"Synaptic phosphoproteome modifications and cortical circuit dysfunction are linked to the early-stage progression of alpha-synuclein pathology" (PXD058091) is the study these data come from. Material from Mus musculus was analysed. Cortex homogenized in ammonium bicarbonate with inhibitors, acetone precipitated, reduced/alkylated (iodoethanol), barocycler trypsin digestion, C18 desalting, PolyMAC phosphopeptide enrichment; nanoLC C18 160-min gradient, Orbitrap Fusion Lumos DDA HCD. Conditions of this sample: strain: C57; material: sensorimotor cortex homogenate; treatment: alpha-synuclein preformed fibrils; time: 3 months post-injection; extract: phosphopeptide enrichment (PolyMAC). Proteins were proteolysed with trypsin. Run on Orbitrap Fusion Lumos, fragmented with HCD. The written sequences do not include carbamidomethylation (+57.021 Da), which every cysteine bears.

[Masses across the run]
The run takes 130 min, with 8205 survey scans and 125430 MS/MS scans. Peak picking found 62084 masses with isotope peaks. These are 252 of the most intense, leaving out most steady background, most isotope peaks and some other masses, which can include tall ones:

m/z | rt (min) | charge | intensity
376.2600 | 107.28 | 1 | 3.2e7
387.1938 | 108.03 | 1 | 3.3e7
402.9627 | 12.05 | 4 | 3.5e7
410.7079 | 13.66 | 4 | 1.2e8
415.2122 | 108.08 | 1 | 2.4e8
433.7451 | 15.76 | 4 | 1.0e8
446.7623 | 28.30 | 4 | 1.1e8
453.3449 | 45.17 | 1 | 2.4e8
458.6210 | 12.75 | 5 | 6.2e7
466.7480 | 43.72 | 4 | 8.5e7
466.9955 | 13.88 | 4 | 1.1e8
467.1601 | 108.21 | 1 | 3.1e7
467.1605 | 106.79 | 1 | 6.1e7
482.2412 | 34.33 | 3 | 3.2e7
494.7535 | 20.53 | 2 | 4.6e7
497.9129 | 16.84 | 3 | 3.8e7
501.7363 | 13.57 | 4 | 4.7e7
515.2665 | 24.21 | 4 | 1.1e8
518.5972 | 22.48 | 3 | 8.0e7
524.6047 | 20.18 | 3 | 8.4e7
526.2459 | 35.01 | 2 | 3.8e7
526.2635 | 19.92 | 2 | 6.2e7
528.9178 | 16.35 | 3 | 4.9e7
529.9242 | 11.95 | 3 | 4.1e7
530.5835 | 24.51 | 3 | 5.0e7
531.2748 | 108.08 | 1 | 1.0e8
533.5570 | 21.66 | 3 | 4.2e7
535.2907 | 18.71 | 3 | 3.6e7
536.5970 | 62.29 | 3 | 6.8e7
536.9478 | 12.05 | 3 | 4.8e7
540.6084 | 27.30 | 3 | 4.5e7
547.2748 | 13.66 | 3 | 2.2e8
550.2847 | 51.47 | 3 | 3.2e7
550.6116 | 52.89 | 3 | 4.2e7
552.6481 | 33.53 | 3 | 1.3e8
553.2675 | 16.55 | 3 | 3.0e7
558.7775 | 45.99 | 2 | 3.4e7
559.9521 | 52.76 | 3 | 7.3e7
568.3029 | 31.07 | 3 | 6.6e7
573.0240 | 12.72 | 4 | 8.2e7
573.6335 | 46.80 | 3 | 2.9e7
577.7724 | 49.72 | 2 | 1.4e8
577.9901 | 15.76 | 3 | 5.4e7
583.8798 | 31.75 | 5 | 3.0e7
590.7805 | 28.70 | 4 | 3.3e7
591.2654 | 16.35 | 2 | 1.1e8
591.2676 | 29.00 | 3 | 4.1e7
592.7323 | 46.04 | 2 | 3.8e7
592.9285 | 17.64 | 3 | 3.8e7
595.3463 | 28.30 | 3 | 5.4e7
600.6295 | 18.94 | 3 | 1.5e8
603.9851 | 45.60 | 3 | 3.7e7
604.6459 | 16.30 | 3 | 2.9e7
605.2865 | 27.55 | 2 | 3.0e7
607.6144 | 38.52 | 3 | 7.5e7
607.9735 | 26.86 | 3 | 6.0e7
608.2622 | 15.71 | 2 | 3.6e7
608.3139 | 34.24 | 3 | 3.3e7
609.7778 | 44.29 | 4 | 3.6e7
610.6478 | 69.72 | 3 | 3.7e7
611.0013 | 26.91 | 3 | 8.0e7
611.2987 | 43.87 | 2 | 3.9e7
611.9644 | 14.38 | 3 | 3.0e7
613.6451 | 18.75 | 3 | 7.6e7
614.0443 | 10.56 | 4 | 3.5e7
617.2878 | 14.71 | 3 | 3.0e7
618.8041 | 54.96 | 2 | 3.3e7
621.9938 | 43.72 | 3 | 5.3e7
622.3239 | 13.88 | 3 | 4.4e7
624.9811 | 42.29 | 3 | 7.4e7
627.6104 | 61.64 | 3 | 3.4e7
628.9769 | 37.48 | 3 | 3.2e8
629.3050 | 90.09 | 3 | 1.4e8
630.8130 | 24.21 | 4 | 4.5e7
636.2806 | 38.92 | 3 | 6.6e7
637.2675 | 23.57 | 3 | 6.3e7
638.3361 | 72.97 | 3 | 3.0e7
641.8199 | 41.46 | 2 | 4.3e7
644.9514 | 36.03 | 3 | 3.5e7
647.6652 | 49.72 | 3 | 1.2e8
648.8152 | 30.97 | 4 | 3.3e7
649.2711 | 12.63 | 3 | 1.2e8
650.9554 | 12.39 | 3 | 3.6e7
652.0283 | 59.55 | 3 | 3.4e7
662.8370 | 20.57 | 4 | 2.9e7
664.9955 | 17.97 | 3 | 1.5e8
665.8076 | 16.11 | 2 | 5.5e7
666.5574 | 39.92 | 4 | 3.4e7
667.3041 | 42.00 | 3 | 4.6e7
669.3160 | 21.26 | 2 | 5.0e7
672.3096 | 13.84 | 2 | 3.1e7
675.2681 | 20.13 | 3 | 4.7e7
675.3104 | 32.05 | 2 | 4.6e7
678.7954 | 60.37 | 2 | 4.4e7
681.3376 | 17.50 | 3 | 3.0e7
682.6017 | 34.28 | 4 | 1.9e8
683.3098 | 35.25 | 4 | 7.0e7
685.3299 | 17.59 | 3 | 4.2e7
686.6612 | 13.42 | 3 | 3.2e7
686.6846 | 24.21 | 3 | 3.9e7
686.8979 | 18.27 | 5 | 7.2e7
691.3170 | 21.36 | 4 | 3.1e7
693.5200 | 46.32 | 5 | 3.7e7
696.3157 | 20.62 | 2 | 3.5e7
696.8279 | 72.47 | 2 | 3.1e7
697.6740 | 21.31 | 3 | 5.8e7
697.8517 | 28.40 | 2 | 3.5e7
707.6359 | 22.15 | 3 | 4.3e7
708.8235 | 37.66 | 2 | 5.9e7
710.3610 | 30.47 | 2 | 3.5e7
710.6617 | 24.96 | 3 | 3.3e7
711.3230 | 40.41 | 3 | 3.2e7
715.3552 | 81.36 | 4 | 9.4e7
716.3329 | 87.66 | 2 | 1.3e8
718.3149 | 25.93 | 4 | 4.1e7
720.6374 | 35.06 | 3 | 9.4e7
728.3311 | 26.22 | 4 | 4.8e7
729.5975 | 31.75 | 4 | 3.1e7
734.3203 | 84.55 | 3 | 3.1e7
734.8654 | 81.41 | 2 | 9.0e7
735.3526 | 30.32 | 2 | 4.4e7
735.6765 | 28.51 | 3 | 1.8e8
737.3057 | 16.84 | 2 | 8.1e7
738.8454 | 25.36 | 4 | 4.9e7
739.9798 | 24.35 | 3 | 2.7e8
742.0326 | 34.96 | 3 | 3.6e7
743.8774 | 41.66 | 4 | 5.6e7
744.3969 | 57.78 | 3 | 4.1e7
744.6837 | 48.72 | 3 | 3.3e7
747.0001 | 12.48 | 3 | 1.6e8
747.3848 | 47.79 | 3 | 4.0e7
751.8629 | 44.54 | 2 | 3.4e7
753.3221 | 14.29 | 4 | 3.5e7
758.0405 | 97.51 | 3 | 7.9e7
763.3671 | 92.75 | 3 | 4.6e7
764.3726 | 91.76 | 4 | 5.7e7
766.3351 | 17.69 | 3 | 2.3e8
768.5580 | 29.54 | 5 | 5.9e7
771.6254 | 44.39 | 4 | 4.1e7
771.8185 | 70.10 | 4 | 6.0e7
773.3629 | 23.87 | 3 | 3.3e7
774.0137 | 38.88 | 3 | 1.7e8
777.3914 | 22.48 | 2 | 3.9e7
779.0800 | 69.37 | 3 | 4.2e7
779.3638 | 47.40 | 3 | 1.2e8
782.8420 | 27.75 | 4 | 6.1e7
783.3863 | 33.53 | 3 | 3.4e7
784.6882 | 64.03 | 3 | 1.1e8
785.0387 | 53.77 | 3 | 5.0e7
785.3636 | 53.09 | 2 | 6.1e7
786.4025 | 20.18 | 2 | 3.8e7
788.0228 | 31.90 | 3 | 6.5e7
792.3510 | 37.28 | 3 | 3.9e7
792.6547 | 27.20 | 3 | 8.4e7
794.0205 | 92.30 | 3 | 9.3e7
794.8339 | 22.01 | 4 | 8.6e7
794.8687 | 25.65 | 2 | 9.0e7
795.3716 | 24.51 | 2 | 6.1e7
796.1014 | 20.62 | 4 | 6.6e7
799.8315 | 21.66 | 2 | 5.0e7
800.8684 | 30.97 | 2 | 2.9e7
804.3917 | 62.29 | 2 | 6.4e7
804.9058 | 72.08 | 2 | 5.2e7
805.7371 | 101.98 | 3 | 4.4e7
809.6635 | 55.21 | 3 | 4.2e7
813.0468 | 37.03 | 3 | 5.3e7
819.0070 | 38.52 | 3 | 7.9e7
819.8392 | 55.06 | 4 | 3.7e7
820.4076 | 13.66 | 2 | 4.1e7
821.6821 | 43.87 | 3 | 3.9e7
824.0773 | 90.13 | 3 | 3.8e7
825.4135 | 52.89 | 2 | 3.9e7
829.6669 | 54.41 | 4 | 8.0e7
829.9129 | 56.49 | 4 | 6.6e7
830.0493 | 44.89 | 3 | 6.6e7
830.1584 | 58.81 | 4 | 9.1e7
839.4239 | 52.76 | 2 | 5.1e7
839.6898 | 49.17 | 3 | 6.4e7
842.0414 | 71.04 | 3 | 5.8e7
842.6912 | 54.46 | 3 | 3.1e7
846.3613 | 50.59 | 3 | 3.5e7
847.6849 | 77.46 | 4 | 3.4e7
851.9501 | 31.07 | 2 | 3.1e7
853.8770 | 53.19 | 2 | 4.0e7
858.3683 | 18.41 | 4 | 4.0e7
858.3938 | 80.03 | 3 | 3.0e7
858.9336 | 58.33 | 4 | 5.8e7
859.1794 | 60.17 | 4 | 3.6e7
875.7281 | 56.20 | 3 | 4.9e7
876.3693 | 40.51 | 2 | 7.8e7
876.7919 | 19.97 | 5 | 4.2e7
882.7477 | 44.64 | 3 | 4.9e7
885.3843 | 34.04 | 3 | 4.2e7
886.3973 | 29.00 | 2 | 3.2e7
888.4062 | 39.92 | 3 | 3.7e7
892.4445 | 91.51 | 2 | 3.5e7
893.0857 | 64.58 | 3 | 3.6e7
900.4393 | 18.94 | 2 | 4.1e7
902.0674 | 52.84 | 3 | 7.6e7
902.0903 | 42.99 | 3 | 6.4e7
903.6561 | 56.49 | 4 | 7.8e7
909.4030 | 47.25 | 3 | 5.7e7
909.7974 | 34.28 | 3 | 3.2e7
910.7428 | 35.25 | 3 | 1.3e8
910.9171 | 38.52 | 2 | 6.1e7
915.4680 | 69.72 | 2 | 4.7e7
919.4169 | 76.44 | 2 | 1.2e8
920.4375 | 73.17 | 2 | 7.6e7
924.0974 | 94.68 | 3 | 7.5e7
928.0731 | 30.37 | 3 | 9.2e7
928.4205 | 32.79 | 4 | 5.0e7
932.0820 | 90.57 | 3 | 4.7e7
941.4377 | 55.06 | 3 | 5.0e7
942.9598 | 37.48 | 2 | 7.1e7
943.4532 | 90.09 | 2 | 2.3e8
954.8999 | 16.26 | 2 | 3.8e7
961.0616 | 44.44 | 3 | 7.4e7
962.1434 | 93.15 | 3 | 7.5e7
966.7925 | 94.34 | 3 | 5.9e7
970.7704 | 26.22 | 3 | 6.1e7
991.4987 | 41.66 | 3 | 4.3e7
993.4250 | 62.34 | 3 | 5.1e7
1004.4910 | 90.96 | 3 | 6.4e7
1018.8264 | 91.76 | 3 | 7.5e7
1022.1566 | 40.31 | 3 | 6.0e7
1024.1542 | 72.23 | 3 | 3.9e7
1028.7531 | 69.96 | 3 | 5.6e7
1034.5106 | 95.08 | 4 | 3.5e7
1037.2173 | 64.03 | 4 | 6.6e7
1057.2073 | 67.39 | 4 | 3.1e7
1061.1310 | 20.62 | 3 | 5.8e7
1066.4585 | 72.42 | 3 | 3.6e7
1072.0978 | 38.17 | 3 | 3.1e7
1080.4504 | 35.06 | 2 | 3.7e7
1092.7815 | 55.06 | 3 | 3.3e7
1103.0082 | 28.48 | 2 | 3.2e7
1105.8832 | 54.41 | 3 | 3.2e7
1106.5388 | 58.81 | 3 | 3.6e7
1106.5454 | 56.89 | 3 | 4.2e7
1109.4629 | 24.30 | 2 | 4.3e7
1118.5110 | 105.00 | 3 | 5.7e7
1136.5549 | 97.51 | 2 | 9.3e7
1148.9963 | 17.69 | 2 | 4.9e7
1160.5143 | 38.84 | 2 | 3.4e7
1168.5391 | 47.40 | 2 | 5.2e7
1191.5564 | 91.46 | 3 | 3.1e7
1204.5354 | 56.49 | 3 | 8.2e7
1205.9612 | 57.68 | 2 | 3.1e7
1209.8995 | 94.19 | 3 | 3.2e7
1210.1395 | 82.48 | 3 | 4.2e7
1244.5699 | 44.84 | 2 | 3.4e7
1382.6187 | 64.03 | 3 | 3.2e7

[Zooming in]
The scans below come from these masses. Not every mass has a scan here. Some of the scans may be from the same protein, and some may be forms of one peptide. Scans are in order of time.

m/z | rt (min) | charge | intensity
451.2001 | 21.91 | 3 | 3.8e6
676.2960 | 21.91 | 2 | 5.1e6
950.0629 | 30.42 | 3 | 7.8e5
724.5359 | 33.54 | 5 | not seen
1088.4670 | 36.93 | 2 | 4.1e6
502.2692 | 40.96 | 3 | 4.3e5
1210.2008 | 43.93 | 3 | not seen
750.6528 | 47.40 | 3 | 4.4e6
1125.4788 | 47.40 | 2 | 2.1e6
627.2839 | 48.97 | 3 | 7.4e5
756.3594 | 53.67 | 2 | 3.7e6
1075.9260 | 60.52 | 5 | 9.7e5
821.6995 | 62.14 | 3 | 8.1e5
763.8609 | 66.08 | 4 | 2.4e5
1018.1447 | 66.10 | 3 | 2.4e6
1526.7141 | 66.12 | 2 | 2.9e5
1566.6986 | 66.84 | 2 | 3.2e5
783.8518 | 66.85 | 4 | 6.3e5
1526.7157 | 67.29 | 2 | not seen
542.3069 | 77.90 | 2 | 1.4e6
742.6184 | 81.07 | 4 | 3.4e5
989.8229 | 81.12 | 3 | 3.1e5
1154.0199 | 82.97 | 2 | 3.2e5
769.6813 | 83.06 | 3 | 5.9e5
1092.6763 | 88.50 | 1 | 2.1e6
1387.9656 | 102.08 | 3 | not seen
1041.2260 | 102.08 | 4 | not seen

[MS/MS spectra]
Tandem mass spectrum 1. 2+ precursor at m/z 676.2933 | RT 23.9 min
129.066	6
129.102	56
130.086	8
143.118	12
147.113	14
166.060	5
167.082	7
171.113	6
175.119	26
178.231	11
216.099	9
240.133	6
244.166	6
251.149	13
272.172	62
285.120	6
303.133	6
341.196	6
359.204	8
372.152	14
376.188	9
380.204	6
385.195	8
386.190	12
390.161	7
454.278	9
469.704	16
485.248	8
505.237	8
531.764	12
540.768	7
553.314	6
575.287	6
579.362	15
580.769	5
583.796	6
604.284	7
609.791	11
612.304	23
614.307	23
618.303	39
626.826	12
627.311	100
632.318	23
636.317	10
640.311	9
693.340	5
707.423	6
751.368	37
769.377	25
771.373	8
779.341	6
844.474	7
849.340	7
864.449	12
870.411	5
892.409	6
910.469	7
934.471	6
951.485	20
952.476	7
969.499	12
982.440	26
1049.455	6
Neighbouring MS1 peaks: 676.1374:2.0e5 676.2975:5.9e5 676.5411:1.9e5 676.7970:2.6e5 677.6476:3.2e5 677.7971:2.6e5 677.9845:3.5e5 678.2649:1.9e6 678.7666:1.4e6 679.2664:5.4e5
Best hit: SSQSLHCLS(+79.97)PR
Confidence: 0.99
Protein: Copine-6 (Cpne6, Q9Z140)
Annotation: 175.119 [y1], 272.172 [y2], 849.340 [y6], 1049.455 [y8], 303.133 [b3], 390.161 [b4], 640.311 [b6], 341.196 [y3-H3PO4], 454.278 [y4-H3PO4], 614.307 [y5-H3PO4], 751.368 [y6-H3PO4], 376.188 [y6-H3PO4^2+], 864.449 [y7-H3PO4], 951.485 [y8-H3PO4], 583.796 [y10-H3PO4^2+], 285.120 [b3-H2O], 372.152 [b4-H2O], 982.440 [b9-H3PO4], 627.311 [precursor-H3PO4^2+], 216.099 [int. SQ], 251.149 [int. LH]

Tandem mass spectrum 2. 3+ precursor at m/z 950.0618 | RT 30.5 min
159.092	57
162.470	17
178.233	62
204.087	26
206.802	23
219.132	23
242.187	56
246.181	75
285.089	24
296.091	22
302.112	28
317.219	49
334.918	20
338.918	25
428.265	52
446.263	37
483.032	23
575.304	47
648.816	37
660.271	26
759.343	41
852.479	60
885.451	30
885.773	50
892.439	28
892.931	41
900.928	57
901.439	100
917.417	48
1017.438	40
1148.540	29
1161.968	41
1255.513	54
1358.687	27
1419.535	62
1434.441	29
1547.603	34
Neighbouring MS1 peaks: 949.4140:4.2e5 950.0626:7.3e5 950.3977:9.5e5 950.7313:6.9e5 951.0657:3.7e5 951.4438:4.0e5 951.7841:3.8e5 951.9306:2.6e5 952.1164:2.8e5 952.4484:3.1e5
Best hit: IKWDEQTSNTKGDDDEES(+79.97)DEEAVK
Confidence: 0.90
Protein: U4/U6 small nuclear ribonucleoprotein Prp3 (Prpf3, Q922U1)
Annotation: 246.181 [y2], 317.219 [y3], 446.263 [y4], 575.304 [y5], 242.187 [b2], 428.265 [b3], 901.439 [b7], 1017.438 [y9-H3PO4], 1419.535 [y13-H3PO4], 1161.968 [y21-H3PO4^2+], 302.112 [int. WD], 159.092 [imm(W)]

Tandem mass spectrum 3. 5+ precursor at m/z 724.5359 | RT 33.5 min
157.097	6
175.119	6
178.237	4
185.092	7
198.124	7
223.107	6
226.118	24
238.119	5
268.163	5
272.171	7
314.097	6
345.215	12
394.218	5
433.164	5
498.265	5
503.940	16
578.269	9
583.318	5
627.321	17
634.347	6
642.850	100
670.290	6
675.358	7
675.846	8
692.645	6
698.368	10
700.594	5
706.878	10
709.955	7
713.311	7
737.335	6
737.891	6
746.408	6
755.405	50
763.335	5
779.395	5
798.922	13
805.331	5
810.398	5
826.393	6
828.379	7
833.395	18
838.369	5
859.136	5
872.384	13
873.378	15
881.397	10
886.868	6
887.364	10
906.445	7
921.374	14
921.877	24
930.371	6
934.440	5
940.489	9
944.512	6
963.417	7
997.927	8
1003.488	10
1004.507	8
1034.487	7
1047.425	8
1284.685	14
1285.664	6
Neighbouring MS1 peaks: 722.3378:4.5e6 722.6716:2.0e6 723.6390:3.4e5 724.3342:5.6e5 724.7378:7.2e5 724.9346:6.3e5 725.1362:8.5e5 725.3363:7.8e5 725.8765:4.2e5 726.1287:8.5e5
Best hit: KQHS(+79.97)DPVCPSHAGAGYSYSPQPSRPGSLGTSPTK
Confidence: 0.60
Alternatives: KQHSDPVCPS(+79.97)HAGAGYSYSPQPSRPGSLGTSPTK - 0.25; KQHSDPVCPSHAGAGY(+79.97)SYSPQPSRPGSLGTSPTK - 0.05
These differ only in where the modification sits.
Protein: Serine/threonine-protein kinase ULK2 (Ulk2, Q9QY01)
Annotation for the first candidate: 345.215 [y3], 944.512 [y10], 1284.685 [y13], 642.850 [y13^2+], 706.878 [y14^2+], 755.405 [y15^2+], 503.940 [y15^3+], 798.922 [y16^2+], 394.218 [b3], 805.331 [b15^2+], 886.868 [b16^2+], 930.371 [b17^2+], 634.347 [y13-NH3^2+], 698.368 [y14-NH3^2+], 746.408 [y15-H2O^2+], 578.269 [b5-H3PO4], 881.397 [b17-H3PO4^2+], 921.374 [b17-H2O^2+], 921.877 [b17-NH3^2+], 157.097 [int. PS-CO], 185.092 [int. PS], 198.124 [int. PQ-CO], 226.118 [int. PQ], 887.364 [b16^2+ 13C]

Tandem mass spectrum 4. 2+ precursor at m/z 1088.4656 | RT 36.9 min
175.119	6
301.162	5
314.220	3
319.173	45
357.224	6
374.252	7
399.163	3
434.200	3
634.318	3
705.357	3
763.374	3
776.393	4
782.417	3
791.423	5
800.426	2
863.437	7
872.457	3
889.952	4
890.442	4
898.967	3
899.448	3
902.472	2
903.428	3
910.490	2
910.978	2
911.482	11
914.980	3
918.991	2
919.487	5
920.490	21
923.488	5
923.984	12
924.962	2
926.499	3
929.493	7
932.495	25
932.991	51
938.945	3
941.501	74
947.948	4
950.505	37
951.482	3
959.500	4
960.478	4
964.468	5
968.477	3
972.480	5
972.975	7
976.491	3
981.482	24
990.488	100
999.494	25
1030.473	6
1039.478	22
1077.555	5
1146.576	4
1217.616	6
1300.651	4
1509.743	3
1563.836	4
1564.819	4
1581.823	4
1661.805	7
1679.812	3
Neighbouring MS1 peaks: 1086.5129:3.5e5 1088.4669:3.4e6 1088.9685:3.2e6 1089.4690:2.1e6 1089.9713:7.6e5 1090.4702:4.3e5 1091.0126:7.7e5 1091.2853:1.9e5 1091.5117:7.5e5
Best hit: unidentified

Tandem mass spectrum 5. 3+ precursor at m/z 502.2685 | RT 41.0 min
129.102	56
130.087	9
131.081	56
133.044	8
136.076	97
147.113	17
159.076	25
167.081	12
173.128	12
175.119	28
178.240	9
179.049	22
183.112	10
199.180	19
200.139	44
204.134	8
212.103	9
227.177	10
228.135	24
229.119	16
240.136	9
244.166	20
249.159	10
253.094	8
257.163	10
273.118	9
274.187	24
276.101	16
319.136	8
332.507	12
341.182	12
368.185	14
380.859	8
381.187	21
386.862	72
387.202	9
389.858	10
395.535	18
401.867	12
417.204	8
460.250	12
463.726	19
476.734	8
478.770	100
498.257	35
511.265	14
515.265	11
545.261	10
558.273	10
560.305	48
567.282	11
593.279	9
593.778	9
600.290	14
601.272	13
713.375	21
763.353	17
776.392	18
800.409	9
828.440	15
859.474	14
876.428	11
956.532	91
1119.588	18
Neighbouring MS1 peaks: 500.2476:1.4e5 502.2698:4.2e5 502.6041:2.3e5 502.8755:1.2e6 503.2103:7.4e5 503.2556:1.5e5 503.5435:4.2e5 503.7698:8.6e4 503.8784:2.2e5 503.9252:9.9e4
Best hit: SANIYPNFRPTPK
Confidence: 0.99
Protein: NADH dehydrogenase [ubiquinone] 1 beta subcomplex subunit 4 (Ndufb4, Q9CQC7)
Annotation: 147.113 [y1], 244.166 [y2], 859.474 [y7], 956.532 [y8], 478.770 [y8^2+], 1119.588 [y9], 560.305 [y9^2+], 159.076 [b2], 273.118 [b3], 129.102 [y1-H2O], 130.087 [y1-NH3], 131.081 [a2], 713.375 [int. PNFRPT], 136.076 [imm(Y)]

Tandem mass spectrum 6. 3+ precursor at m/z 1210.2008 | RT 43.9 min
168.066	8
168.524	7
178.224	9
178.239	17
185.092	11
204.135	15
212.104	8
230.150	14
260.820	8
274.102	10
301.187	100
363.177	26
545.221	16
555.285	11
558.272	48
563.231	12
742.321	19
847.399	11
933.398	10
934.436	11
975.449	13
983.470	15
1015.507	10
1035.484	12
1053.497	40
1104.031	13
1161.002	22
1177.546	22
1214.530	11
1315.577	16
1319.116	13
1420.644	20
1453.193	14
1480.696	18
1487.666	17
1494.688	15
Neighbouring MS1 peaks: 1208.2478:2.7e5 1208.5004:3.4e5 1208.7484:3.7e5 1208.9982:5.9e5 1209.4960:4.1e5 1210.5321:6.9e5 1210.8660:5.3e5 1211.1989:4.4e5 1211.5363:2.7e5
Best hit: GDTSTTKPGAHPTLDANGDALGHTACLQDS(+79.97)PCPGK picked at isotope +1
Confidence: 0.90
Protein: Adhesion G protein-coupled receptor A1 (Adgra1, Q8C4G9)
Annotation: 204.135 [y2], 301.187 [y3], 558.272 [y5], 274.102 [b3], 563.231 [b6], 1053.497 [b11], 742.321 [y7-H3PO4], 983.470 [y9-H3PO4], 1214.530 [y11-H3PO4], 1315.577 [y12-H3PO4], 847.399 [y16-H3PO4^2+], 545.221 [b6-H2O], 1035.484 [b11-H2O], 230.150 [int. TK], 363.177 [int. PGAH]

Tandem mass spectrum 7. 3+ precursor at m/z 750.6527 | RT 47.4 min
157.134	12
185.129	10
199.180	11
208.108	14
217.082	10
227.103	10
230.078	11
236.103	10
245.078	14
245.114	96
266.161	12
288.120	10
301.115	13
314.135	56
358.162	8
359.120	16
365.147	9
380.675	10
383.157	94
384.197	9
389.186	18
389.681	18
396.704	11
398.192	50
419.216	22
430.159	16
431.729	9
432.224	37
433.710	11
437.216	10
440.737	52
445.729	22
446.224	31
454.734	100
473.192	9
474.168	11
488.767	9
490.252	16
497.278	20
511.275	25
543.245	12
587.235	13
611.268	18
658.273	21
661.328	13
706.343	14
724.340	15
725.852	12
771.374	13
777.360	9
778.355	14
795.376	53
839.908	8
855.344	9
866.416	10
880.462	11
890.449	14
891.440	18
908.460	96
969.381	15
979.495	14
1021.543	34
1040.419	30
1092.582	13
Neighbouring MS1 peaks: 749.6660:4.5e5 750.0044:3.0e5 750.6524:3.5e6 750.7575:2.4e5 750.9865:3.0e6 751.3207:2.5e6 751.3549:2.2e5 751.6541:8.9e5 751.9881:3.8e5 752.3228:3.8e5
Best hit: HKQNSEALIANDELDCS(+79.97)PE
Confidence: 0.99
Protein: Solute carrier family 7 member 14 (Slc7a14, Q8BXR1)
Annotation: 245.114 [y2], 266.161 [b2], 724.340 [b6], 795.376 [b7], 398.192 [b7^2+], 908.460 [b8], 454.734 [b8^2+], 1021.543 [b9], 511.275 [b9^2+], 1092.582 [b10], 661.328 [b12^2+], 725.852 [b13^2+], 839.908 [b15^2+], 227.103 [y2-H2O], 314.135 [y3-H3PO4], 474.168 [y4-H3PO4], 490.252 [b4-H2O], 777.360 [b7-H2O], 778.355 [b7-NH3], 389.186 [b7-H2O^2+], 389.681 [b7-NH3^2+], 890.449 [b8-H2O], 891.440 [b8-NH3], 445.729 [b8-H2O^2+], 446.224 [b8-NH3^2+], 880.462 [a8], 157.134 [int. AL-CO], 185.129 [int. AL], 217.082 [int. SE], 230.078 [int. ND], 245.078 [int. DE], 288.120 [int. SEA], 301.115 [int. AND], 358.162 [int. DEL], 359.120 [int. NDE], 430.159 [int. ANDE], 473.192 [int. DELD]

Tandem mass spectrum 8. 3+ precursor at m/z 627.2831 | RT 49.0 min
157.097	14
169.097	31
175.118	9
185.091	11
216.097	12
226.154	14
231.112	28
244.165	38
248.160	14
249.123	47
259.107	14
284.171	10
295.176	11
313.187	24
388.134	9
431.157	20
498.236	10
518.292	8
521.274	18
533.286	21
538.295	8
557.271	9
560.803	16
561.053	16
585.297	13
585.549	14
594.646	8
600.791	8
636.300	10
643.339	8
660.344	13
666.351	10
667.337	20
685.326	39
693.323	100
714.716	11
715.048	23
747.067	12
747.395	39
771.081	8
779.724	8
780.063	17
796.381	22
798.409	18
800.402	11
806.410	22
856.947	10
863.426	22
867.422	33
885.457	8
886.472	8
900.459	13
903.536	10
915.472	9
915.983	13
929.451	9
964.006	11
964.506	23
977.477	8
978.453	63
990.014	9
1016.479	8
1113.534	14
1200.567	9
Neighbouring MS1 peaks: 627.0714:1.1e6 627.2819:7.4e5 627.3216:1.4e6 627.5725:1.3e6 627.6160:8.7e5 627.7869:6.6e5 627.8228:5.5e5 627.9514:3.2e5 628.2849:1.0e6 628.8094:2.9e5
Best hit: TNS(+79.97)PSISPSMLSNAEHK
Confidence: 0.75
Alternatives: TNSPS(+79.97)ISPSMLSNAEHK - 0.10
These differ only in where the modification sits.
Protein: Ataxin-2 (Atxn2, O70305)
Annotation for the first candidate: 284.171 [y2], 685.326 [y6], 798.409 [y7], 929.451 [y8], 1016.479 [y9], 1113.534 [y10], 557.271 [y10^2+], 1200.567 [y11], 600.791 [y11^2+], 216.097 [b2]

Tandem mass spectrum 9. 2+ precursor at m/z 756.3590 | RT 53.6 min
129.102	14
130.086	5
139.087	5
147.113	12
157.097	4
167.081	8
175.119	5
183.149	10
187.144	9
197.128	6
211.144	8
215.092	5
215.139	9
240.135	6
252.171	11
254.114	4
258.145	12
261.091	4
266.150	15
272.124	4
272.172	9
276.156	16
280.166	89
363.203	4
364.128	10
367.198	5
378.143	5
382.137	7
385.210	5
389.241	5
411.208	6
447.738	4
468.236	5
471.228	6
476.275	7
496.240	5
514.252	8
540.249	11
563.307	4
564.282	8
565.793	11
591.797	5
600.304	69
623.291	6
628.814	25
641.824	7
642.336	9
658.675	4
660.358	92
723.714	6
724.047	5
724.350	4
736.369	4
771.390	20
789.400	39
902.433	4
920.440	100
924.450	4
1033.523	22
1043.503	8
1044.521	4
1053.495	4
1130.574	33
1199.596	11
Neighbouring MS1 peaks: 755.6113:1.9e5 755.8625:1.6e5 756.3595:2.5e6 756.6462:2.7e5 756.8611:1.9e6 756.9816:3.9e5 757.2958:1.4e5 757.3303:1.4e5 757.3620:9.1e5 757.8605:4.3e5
Best hit: ITS(+79.97)PLMEPSSIEK
Confidence: 0.99
Protein: Proteasome subunit alpha type-5 (Psma5, Q9Z2U1)
Annotation: 147.113 [y1], 276.156 [y2], 389.241 [y3], 476.275 [y4], 563.307 [y5], 660.358 [y6], 789.400 [y7], 920.440 [y8], 1033.523 [y9], 1130.574 [y10], 565.793 [y10^2+], 215.139 [b2], 382.137 [b3], 129.102 [y1-H2O], 130.086 [y1-NH3], 258.145 [y2-H2O], 771.390 [y7-H2O], 902.433 [y8-H2O], 1199.596 [y11-H3PO4], 600.304 [y11-H3PO4^2+], 197.128 [b2-H2O], 364.128 [b3-H2O], 187.144 [a2], 183.149 [int. PL-CO], 211.144 [int. PL], 254.114 [int. PSS-H2O], 261.091 [int. ME], 272.124 [int. PSS], 378.143 [int. S(+79.97)PL], 385.210 [int. PSSI], 471.228 [int. PLME], 514.252 [int. PSSIE]

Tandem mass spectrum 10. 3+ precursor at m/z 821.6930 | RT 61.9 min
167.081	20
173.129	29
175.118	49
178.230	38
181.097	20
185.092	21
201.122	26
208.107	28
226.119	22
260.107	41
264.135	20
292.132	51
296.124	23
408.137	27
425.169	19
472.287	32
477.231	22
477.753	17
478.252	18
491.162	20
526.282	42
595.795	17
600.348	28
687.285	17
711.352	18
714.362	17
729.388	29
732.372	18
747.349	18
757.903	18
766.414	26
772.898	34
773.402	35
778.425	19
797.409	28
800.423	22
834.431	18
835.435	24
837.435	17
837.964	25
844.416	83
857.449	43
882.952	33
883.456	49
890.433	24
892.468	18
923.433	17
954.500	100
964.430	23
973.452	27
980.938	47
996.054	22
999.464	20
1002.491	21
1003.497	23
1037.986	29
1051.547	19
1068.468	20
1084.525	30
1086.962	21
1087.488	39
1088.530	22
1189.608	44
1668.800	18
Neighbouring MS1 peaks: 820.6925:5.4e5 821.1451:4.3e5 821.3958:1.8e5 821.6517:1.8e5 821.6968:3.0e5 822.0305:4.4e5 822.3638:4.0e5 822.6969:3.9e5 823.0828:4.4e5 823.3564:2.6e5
Best hit: VCVGS(+79.97)PPGPGLGSS(+79.97)PPGAEGAPSLR
Confidence: 0.50
Alternatives: VCVGS(+79.97)PPGPGLGS(+79.97)SPPGAEGAPSLR - 0.25; VCVGSPPGPGLGS(+79.97)S(+79.97)PPGAEGAPSLR - 0.15
These differ only in where the modification sits.
Protein: Serine/threonine-protein kinase ULK2 (Ulk2, Q9QY01)
Annotation for the first candidate: 175.118 [y1], 472.287 [y4], 600.348 [y6], 729.388 [y7], 800.423 [y8], 857.449 [y9], 954.500 [y10], 477.753 [y10^2+], 1051.547 [y11], 526.282 [y11^2+], 260.107 [b2], 1003.497 [b11-H3PO4], 226.119 [int. PGA], 478.252 [y10^2+ 13C]

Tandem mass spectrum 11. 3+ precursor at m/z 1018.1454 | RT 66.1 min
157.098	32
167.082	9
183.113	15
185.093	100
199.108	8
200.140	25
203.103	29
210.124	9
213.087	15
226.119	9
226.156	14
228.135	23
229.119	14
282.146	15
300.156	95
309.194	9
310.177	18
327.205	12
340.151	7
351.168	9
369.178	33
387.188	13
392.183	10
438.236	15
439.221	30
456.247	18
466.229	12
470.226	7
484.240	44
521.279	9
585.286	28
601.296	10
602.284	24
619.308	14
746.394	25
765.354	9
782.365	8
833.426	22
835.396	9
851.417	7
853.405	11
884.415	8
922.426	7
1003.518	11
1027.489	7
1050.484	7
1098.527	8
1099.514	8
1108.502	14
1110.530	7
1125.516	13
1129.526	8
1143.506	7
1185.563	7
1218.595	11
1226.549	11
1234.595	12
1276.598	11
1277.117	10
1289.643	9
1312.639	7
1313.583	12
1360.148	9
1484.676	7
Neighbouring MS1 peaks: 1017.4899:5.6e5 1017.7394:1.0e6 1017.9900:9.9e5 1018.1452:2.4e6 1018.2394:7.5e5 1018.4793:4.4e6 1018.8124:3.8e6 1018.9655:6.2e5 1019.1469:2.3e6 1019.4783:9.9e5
Best hit: QVVEYYASQGIS(+79.97)PGAPRPSTPAMTPSPSP
Confidence: 0.60
Alternatives: QVVEYYASQGISPGAPRPST(+79.97)PAMTPSPSP - 0.20; QVVEYYASQGISPGAPRPS(+79.97)TPAMTPSPSP - 0.10
These differ only in where the modification sits.
Protein: Copine-6 (Cpne6, Q9Z140)
Annotation for the first candidate: 203.103 [y2], 300.156 [y3], 387.188 [y4], 484.240 [y5], 585.286 [y6], 884.415 [y9], 228.135 [b2], 327.205 [b3], 456.247 [b4], 619.308 [b5], 782.365 [b6], 853.405 [b7], 1125.516 [b10], 185.093 [y2-H2O], 282.146 [y3-H2O], 369.178 [y4-H2O], 466.229 [y5-H2O], 210.124 [b2-H2O], 309.194 [b3-H2O], 310.177 [b3-NH3], 438.236 [b4-H2O], 439.221 [b4-NH3], 601.296 [b5-H2O], 602.284 [b5-NH3], 765.354 [b6-NH3], 835.396 [b7-H2O], 922.426 [b8-H2O], 1050.484 [b9-H2O], 1108.502 [b10-NH3], 1185.563 [b23-H3PO4^2+], 1276.598 [b24-NH3^2+], 200.140 [a2], 199.108 [int. TP], 226.119 [int. PGA], 229.119 [int. VE], 392.183 [int. VEY]

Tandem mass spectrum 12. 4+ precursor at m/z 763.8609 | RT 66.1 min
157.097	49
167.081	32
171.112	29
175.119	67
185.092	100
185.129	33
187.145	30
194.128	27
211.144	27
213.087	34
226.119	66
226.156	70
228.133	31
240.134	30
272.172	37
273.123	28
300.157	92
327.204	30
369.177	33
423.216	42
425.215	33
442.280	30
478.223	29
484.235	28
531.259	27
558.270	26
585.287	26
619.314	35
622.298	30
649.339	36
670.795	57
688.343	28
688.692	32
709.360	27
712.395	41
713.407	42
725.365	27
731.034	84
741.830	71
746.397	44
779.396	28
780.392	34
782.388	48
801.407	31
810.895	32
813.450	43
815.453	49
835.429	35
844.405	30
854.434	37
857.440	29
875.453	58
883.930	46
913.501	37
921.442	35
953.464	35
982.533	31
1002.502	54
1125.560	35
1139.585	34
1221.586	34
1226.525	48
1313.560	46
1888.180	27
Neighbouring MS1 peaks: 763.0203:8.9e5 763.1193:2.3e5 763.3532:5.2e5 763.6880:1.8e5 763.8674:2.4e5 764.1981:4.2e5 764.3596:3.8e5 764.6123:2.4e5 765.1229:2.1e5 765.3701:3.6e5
Best hit: QVVEYYASQGIS(+79.97)PGAPRPSTPAMTPSPSP
Confidence: 0.20
Alternatives: QVVEYY(+79.97)ASQGISPGAPRPSTPAMTPSPSP - 0.10; QVVEYYASQGISPGAPRPST(+79.97)PAMTPSPSP - 0.10; QVVEYYAS(+79.97)QGISPGAPRPSTPAMTPSPSP - 0.05
These differ only in where the modification sits.
Protein: Copine-6 (Cpne6, Q9Z140), if the peptide is right
Annotation for the first candidate: 300.157 [y3], 484.235 [y5], 585.287 [y6], 228.133 [b2], 327.204 [b3], 619.314 [b5], 185.092 [y2-H2O], 369.177 [y4-H2O], 1221.586 [b11-NH3]

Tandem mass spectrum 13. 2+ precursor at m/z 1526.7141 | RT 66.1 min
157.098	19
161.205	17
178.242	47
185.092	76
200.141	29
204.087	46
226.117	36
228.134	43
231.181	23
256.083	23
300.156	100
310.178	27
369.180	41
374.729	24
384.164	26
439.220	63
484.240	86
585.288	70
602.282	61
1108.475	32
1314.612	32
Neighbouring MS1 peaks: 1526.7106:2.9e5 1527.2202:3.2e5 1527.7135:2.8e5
Best hit: QVVEYYASQGISPGAPRPST(+79.97)PAMTPSPSP
Confidence: 0.30
Alternatives: QVVEYYASQGIS(+79.97)PGAPRPSTPAMTPSPSP - 0.15; QVVEYYASQGISPGAPRPS(+79.97)TPAMTPSPSP - 0.10
These differ only in where the modification sits.
Protein: Copine-6 (Cpne6, Q9Z140), if the peptide is right
Annotation for the first candidate: 300.156 [y3], 484.240 [y5], 585.288 [y6], 228.134 [b2], 185.092 [y2-H2O], 369.180 [y4-H2O], 1314.612 [y26-H3PO4^2+], 310.178 [b3-NH3], 439.220 [b4-NH3], 602.282 [b5-NH3], 1108.475 [b10-NH3], 200.141 [a2], 226.117 [int. PGA]

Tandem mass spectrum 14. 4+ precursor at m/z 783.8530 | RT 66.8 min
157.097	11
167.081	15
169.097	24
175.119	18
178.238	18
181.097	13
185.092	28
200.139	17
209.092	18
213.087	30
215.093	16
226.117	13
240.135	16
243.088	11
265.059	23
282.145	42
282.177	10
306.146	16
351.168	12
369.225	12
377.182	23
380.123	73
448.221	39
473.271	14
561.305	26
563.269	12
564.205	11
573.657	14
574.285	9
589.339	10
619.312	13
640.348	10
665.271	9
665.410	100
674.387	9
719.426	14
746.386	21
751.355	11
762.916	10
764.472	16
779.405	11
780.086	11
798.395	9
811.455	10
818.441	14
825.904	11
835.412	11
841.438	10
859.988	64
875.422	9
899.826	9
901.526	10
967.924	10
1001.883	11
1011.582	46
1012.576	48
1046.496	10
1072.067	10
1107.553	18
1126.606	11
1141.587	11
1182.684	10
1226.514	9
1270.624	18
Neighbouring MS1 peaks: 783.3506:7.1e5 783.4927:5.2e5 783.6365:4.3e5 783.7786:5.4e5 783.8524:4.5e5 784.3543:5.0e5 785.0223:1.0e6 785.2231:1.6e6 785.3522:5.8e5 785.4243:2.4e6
Best hit: QVVEYYASQGIS(+79.97)PGAPRPSTPAMTPSPS(+79.97)P
Confidence: 0.25
Alternatives: QVVEYYASQGISPGAPRPSTPAMT(+79.97)PSPS(+79.97)P - 0.10; QVVEYYASQGISPGAPRPST(+79.97)PAMTPSPS(+79.97)P - 0.10
These differ only in where the modification sits.
Protein: Copine-6 (Cpne6, Q9Z140), if the peptide is right
Annotation for the first candidate: 380.123 [y3], 564.205 [y5], 619.312 [b5], 185.092 [y2-H3PO4], 265.059 [y2-H2O], 282.145 [y3-H3PO4], 835.412 [b7-H2O], 200.139 [a2]

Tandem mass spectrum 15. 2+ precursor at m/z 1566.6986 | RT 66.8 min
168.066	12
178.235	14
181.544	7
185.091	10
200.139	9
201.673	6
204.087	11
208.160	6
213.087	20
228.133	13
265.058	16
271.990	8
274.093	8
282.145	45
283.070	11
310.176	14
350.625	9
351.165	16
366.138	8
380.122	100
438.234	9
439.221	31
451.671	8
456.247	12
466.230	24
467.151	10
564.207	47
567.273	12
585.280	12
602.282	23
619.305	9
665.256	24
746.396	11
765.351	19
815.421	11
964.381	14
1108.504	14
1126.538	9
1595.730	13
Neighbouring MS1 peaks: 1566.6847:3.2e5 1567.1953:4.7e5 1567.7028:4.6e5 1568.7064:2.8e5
Best hit: QVVEYYASQGIS(+79.97)PGAPRPSTPAMTPSPS(+79.97)P
Confidence: 0.60
Alternatives: QVVEYYASQGISPGAPRPST(+79.97)PAMTPSPS(+79.97)P - 0.10; QVVEYYASQGISPGAPRPS(+79.97)TPAMTPSPS(+79.97)P - 0.10; QVVEYYAS(+79.97)QGISPGAPRPSTPAMTPSPS(+79.97)P - 0.05
These differ only in where the modification sits.
Protein: Copine-6 (Cpne6, Q9Z140)
Annotation for the first candidate: 283.070 [y2], 380.122 [y3], 467.151 [y4], 564.207 [y5], 665.256 [y6], 964.381 [y9], 228.133 [b2], 456.247 [b4], 619.305 [b5], 185.091 [y2-H3PO4], 265.058 [y2-H2O], 282.145 [y3-H3PO4], 466.230 [y5-H3PO4], 567.273 [y6-H3PO4], 815.421 [y17-H3PO4^2+], 310.176 [b3-NH3], 438.234 [b4-H2O], 439.221 [b4-NH3], 602.282 [b5-NH3], 765.351 [b6-NH3], 1108.504 [b10-NH3], 200.139 [a2]

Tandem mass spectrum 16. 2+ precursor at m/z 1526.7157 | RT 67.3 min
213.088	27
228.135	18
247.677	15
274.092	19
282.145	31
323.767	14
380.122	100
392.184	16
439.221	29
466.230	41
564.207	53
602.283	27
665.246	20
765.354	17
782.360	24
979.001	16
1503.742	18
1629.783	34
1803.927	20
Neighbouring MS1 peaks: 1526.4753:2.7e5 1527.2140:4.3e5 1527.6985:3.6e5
Best hit: QVVEYYASQGISPGAPRPSTPAMTPSPS(+79.97)P
Confidence: 0.55
Protein: Copine-6 (Cpne6, Q9Z140), if the peptide is right
Annotation: 380.122 [y3], 564.207 [y5], 665.246 [y6], 228.135 [b2], 782.360 [b6], 1803.927 [b17], 282.145 [y3-H3PO4], 466.230 [y5-H3PO4], 439.221 [b4-NH3], 602.283 [b5-NH3], 765.354 [b6-NH3], 1629.783 [b16-H2O], 392.184 [int. VEY]

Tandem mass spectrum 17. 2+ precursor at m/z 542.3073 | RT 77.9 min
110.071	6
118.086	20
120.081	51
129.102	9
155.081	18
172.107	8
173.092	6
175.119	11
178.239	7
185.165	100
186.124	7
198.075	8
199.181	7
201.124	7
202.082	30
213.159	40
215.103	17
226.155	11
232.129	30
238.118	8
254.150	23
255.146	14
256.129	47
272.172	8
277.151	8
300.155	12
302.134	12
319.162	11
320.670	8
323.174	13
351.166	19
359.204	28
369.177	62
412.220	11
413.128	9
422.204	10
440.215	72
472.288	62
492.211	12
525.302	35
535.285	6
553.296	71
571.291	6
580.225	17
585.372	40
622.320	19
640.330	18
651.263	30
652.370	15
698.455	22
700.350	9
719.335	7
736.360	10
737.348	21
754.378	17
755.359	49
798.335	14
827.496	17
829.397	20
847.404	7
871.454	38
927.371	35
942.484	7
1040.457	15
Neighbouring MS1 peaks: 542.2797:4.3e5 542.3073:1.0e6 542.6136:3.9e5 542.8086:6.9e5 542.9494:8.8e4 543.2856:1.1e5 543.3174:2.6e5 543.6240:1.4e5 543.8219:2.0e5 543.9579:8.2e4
Best hit: VLPGVDALSNV
Confidence: 0.99
Protein: Phosphoglycerate kinase 1 (Pgk1, P09411)
Annotation: 118.086 [y1], 232.129 [y2], 319.162 [y3], 871.454 [y9], 213.159 [b2], 652.370 [b7], 215.103 [y2-NH3], 302.134 [y3-NH3], 700.350 [y7-NH3], 185.165 [a2], 254.150 [int. PGV], 300.155 [int. DAL], 369.177 [int. PGVD], 440.215 [int. PGVDA], 553.296 [int. PGVDAL]

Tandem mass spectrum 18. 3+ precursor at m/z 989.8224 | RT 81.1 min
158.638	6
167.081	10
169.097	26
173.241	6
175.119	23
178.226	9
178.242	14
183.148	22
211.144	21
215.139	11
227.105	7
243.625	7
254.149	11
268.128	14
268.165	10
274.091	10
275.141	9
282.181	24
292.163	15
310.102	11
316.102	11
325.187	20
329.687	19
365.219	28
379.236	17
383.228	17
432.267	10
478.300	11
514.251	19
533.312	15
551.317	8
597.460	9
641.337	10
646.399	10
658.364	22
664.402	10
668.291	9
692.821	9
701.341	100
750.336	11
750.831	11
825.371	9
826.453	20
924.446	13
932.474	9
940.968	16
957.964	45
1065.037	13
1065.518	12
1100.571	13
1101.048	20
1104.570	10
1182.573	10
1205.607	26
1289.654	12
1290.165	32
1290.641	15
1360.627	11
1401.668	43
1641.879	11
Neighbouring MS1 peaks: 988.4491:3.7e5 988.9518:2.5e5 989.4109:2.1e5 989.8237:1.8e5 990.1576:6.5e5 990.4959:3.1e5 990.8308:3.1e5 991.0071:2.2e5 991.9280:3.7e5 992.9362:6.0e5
Best hit: YKPAPLATLPSTLDPAEYDVS(+79.97)PETRR
Confidence: 0.90
Protein: NADH dehydrogenase [ubiquinone] 1 beta subcomplex subunit 4 (Ndufb4, Q9CQC7)
Annotation: 175.119 [y1], 432.267 [y3], 658.364 [y5], 329.687 [y5^2+], 825.371 [y6], 924.446 [y7], 750.336 [y12^2+], 292.163 [b2], 641.337 [y5-NH3], 826.453 [y7-H3PO4], 1401.668 [y12-H3PO4], 701.341 [y12-H3PO4^2+], 957.964 [y17-H3PO4^2+], 1065.037 [y19-H3PO4^2+], 1205.607 [y22-H3PO4^2+], 1289.654 [y24-H3PO4^2+], 275.141 [b2-NH3], 169.097 [int. PA], 183.148 [int. PL-CO], 211.144 [int. PL], 215.139 [int. TL], 227.105 [int. PE], 282.181 [int. APL], 379.236 [int. PAPL], 383.228 [int. PLAT], 514.251 [int. PSTLD], 551.317 [int. PAPLAT], 750.831 [y12^2+ 13C], 1290.165 [y24-H3PO4^2+ 13C]

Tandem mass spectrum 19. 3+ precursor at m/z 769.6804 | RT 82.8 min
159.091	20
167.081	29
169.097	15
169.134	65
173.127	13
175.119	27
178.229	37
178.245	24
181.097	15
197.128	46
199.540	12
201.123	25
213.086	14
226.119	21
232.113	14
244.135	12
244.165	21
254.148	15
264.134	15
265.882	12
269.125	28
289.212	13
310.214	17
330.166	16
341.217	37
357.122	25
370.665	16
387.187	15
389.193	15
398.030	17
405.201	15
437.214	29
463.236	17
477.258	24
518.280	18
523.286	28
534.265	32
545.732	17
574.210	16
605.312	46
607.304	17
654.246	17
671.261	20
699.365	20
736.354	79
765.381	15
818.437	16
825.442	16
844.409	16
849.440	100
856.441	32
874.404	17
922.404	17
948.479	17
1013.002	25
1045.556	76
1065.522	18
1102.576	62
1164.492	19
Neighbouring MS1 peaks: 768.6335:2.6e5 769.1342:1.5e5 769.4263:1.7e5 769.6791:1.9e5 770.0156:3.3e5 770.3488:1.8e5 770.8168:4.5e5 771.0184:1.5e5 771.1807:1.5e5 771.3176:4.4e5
Best hit: QMNMS(+79.97)PPPGNAGPVIMSLEEK
Confidence: 0.99
Protein: Polyadenylate-binding protein 2 (Pabpn1, Q8CCS6)
Annotation: 405.201 [y3], 518.280 [y4], 605.312 [y5], 736.354 [y6], 849.440 [y7], 1045.556 [y9], 523.286 [y9^2+], 1102.576 [y10], 818.437 [y16^2+], 387.187 [y3-H2O], 357.122 [b3-NH3], 574.210 [b5-H3PO4], 671.261 [b6-H3PO4], 922.404 [b9-H3PO4], 1164.492 [b12-H3PO4], 232.113 [a2], 226.119 [int. AGP], 254.148 [int. GPV], 269.125 [int. PGN], 310.214 [int. PVI], 330.166 [int. SLE], 437.214 [int. PPGNA], 534.265 [int. PPPGNA]

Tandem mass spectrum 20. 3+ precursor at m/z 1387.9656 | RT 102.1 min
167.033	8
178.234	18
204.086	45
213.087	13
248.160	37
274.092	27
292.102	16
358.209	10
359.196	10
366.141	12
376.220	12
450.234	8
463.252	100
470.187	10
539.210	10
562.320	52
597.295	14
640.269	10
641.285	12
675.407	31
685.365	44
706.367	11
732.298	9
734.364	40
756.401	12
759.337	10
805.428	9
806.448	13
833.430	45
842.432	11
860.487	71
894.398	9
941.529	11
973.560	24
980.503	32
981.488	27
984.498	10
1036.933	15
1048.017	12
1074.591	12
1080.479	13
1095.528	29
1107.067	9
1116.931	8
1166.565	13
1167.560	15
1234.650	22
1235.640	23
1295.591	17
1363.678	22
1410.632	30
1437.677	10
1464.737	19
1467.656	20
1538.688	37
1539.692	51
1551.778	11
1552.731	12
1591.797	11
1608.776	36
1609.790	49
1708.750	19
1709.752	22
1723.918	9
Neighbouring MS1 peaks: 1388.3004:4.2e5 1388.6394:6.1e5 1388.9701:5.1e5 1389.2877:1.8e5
Best hit: (-17.03)-QPLQFHVFDAEDGATS(+79.97)PSSDTFLGSTECTLGQIVSQTK
Confidence: 0.45
Alternatives: (-17.03)-QPLQFHVFDAEDGATSPSS(+79.97)DTFLGSTECTLGQIVSQTK - 0.20; (-17.03)-QPLQFHVFDAEDGATSPS(+79.97)SDTFLGSTECTLGQIVSQTK - 0.15; (-17.03)-QPLQFHVFDAEDGATSPSSDT(+79.97)FLGSTECTLGQIVSQTK - 0.10
These differ only in where the modification sits.
Protein: Copine-6 (Cpne6, Q9Z140)
Annotation for the first candidate: 248.160 [y2], 376.220 [y3], 463.252 [y4], 562.320 [y5], 675.407 [y6], 860.487 [y8], 973.560 [y9], 1234.650 [y11], 1363.678 [y12], 1464.737 [y13], 1551.778 [y14], 1608.776 [y15], 450.234 [b4], 597.295 [b5], 734.364 [b6], 833.430 [b7], 980.503 [b8], 1095.528 [b9], 1166.565 [b10], 1295.591 [b11], 1410.632 [b12], 1467.656 [b13], 1538.688 [b14], 358.209 [y3-H2O], 359.196 [y3-NH3], 1708.750 [b16-H3PO4], 706.367 [a6], 1167.560 [b10 13C], 1539.692 [b14 13C], 1609.790 [y15 13C], 1709.752 [b16-H3PO4 13C]

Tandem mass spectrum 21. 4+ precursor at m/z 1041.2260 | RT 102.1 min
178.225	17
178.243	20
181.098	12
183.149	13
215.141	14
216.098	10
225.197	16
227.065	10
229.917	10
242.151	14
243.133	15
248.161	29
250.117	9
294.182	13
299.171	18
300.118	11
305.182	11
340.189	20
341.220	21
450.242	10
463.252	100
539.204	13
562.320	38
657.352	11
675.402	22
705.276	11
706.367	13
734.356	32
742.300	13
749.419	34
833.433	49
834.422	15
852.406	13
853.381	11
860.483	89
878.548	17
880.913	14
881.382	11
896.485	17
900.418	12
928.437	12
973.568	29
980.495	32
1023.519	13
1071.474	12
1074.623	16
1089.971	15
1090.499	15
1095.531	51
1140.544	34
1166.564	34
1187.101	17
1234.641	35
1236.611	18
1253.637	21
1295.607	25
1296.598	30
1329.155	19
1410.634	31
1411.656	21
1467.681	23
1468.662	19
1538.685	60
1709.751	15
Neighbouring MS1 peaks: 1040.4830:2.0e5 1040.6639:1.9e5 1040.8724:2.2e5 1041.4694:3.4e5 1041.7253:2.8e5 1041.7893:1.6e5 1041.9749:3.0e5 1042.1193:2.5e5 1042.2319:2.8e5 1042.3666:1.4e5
Best hit: (-17.03)-QPLQFHVFDAEDGATS(+79.97)PSSDTFLGSTECTLGQIVSQTK
Confidence: 0.40
Alternatives: (-17.03)-QPLQFHVFDAEDGATSPSS(+79.97)DTFLGSTECTLGQIVSQTK - 0.15; (-17.03)-QPLQFHVFDAEDGATSPS(+79.97)SDTFLGSTECTLGQIVSQTK - 0.10; (-17.03)-QPLQFHVFDAEDGATSPSSDTFLGS(+79.97)TECTLGQIVSQTK - 0.10
These differ only in where the modification sits.
Protein: Copine-6 (Cpne6, Q9Z140), if the peptide is right
Annotation for the first candidate: 248.161 [y2], 463.252 [y4], 562.320 [y5], 675.402 [y6], 860.483 [y8], 973.568 [y9], 1074.623 [y10], 1234.641 [y11], 450.242 [b4], 734.356 [b6], 833.433 [b7], 980.495 [b8], 1095.531 [b9], 1166.564 [b10], 1295.607 [b11], 1410.634 [b12], 1538.685 [b14], 181.098 [a2], 294.182 [a3], 706.367 [a6], 215.141 [int. TL], 216.098 [int. SQ], 242.151 [int. LQ], 299.171 [int. LGQ], 341.220 [int. QIV]

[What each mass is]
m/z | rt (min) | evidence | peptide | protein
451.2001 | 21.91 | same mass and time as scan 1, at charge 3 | SSQSLHCLS(+79.97)PR | Cpne6
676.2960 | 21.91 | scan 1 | SSQSLHCLS(+79.97)PR | Cpne6
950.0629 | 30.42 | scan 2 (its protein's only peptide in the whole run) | IKWDEQTSNTKGDDDEES(+79.97)DEEAVK | Prpf3 (rests on one peptide)
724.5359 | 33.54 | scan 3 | KQHS(+79.97)DPVCPSHAGAGYSYSPQPSRPGSLGTSPTK (site uncertain) | Ulk2
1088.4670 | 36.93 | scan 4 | not assigned | -
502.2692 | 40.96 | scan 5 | SANIYPNFRPTPK | Ndufb4
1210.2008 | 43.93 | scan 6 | GDTSTTKPGAHPTLDANGDALGHTACLQDS(+79.97)PCPGK picked at isotope +1 | Adgra1
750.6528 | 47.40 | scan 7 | HKQNSEALIANDELDCS(+79.97)PE | Slc7a14
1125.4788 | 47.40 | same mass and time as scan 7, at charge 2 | HKQNSEALIANDELDCS(+79.97)PE | Slc7a14
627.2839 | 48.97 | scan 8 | TNS(+79.97)PSISPSMLSNAEHK (site uncertain) | Atxn2
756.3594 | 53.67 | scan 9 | ITS(+79.97)PLMEPSSIEK | Psma5
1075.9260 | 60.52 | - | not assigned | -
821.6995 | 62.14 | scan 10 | VCVGS(+79.97)PPGPGLGSS(+79.97)PPGAEGAPSLR (site uncertain) | Ulk2
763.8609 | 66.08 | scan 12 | QVVEYYASQGIS(+79.97)PGAPRPSTPAMTPSPSP (only a guess) | Cpne6, if the peptide is right
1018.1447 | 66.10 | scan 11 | QVVEYYASQGIS(+79.97)PGAPRPSTPAMTPSPSP (site uncertain) | Cpne6
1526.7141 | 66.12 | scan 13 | QVVEYYASQGISPGAPRPST(+79.97)PAMTPSPSP (only a guess) | Cpne6, if the peptide is right
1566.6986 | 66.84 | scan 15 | QVVEYYASQGIS(+79.97)PGAPRPSTPAMTPSPS(+79.97)P (site uncertain) | Cpne6
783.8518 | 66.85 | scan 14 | QVVEYYASQGIS(+79.97)PGAPRPSTPAMTPSPS(+79.97)P (only a guess) | Cpne6, if the peptide is right
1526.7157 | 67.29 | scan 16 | QVVEYYASQGISPGAPRPSTPAMTPSPS(+79.97)P (uncertain) | Cpne6, if the peptide is right
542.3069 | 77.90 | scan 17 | VLPGVDALSNV | Pgk1
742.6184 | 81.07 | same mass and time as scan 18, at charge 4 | YKPAPLATLPSTLDPAEYDVS(+79.97)PETRR | Ndufb4
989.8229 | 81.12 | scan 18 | YKPAPLATLPSTLDPAEYDVS(+79.97)PETRR | Ndufb4
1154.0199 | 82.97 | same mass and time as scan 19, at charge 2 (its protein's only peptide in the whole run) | QMNMS(+79.97)PPPGNAGPVIMSLEEK | Pabpn1 (rests on one peptide)
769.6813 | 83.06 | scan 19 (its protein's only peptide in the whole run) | QMNMS(+79.97)PPPGNAGPVIMSLEEK | Pabpn1 (rests on one peptide)
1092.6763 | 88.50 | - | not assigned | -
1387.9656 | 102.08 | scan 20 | (-17.03)-QPLQFHVFDAEDGATS(+79.97)PSSDTFLGSTECTLGQIVSQTK (site uncertain) | Cpne6
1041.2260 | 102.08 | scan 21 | (-17.03)-QPLQFHVFDAEDGATS(+79.97)PSSDTFLGSTECTLGQIVSQTK (only a guess) | Cpne6, if the peptide is right

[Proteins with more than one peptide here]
- Scans 1, 11, 15 and 20: 3 peptides of Copine-6 (Cpne6, Q9Z140). These scans cover residues 85-122, 322-332 and 529-557 of its 557 residues. Scans 12, 13, 14, 16 and 21 may belong here too.
- Scans 3 and 10: 2 peptides of Serine/threonine-protein kinase ULK2 (Ulk2, Q9QY01). These scans cover residues 544-577 and 768-792 of its 1037 residues.
- Scans 5 and 18: 2 peptides of NADH dehydrogenase [ubiquinone] 1 beta subcomplex subunit 4 (Ndufb4, Q9CQC7). These scans cover residues 6-31 and 73-85 of its 129 residues.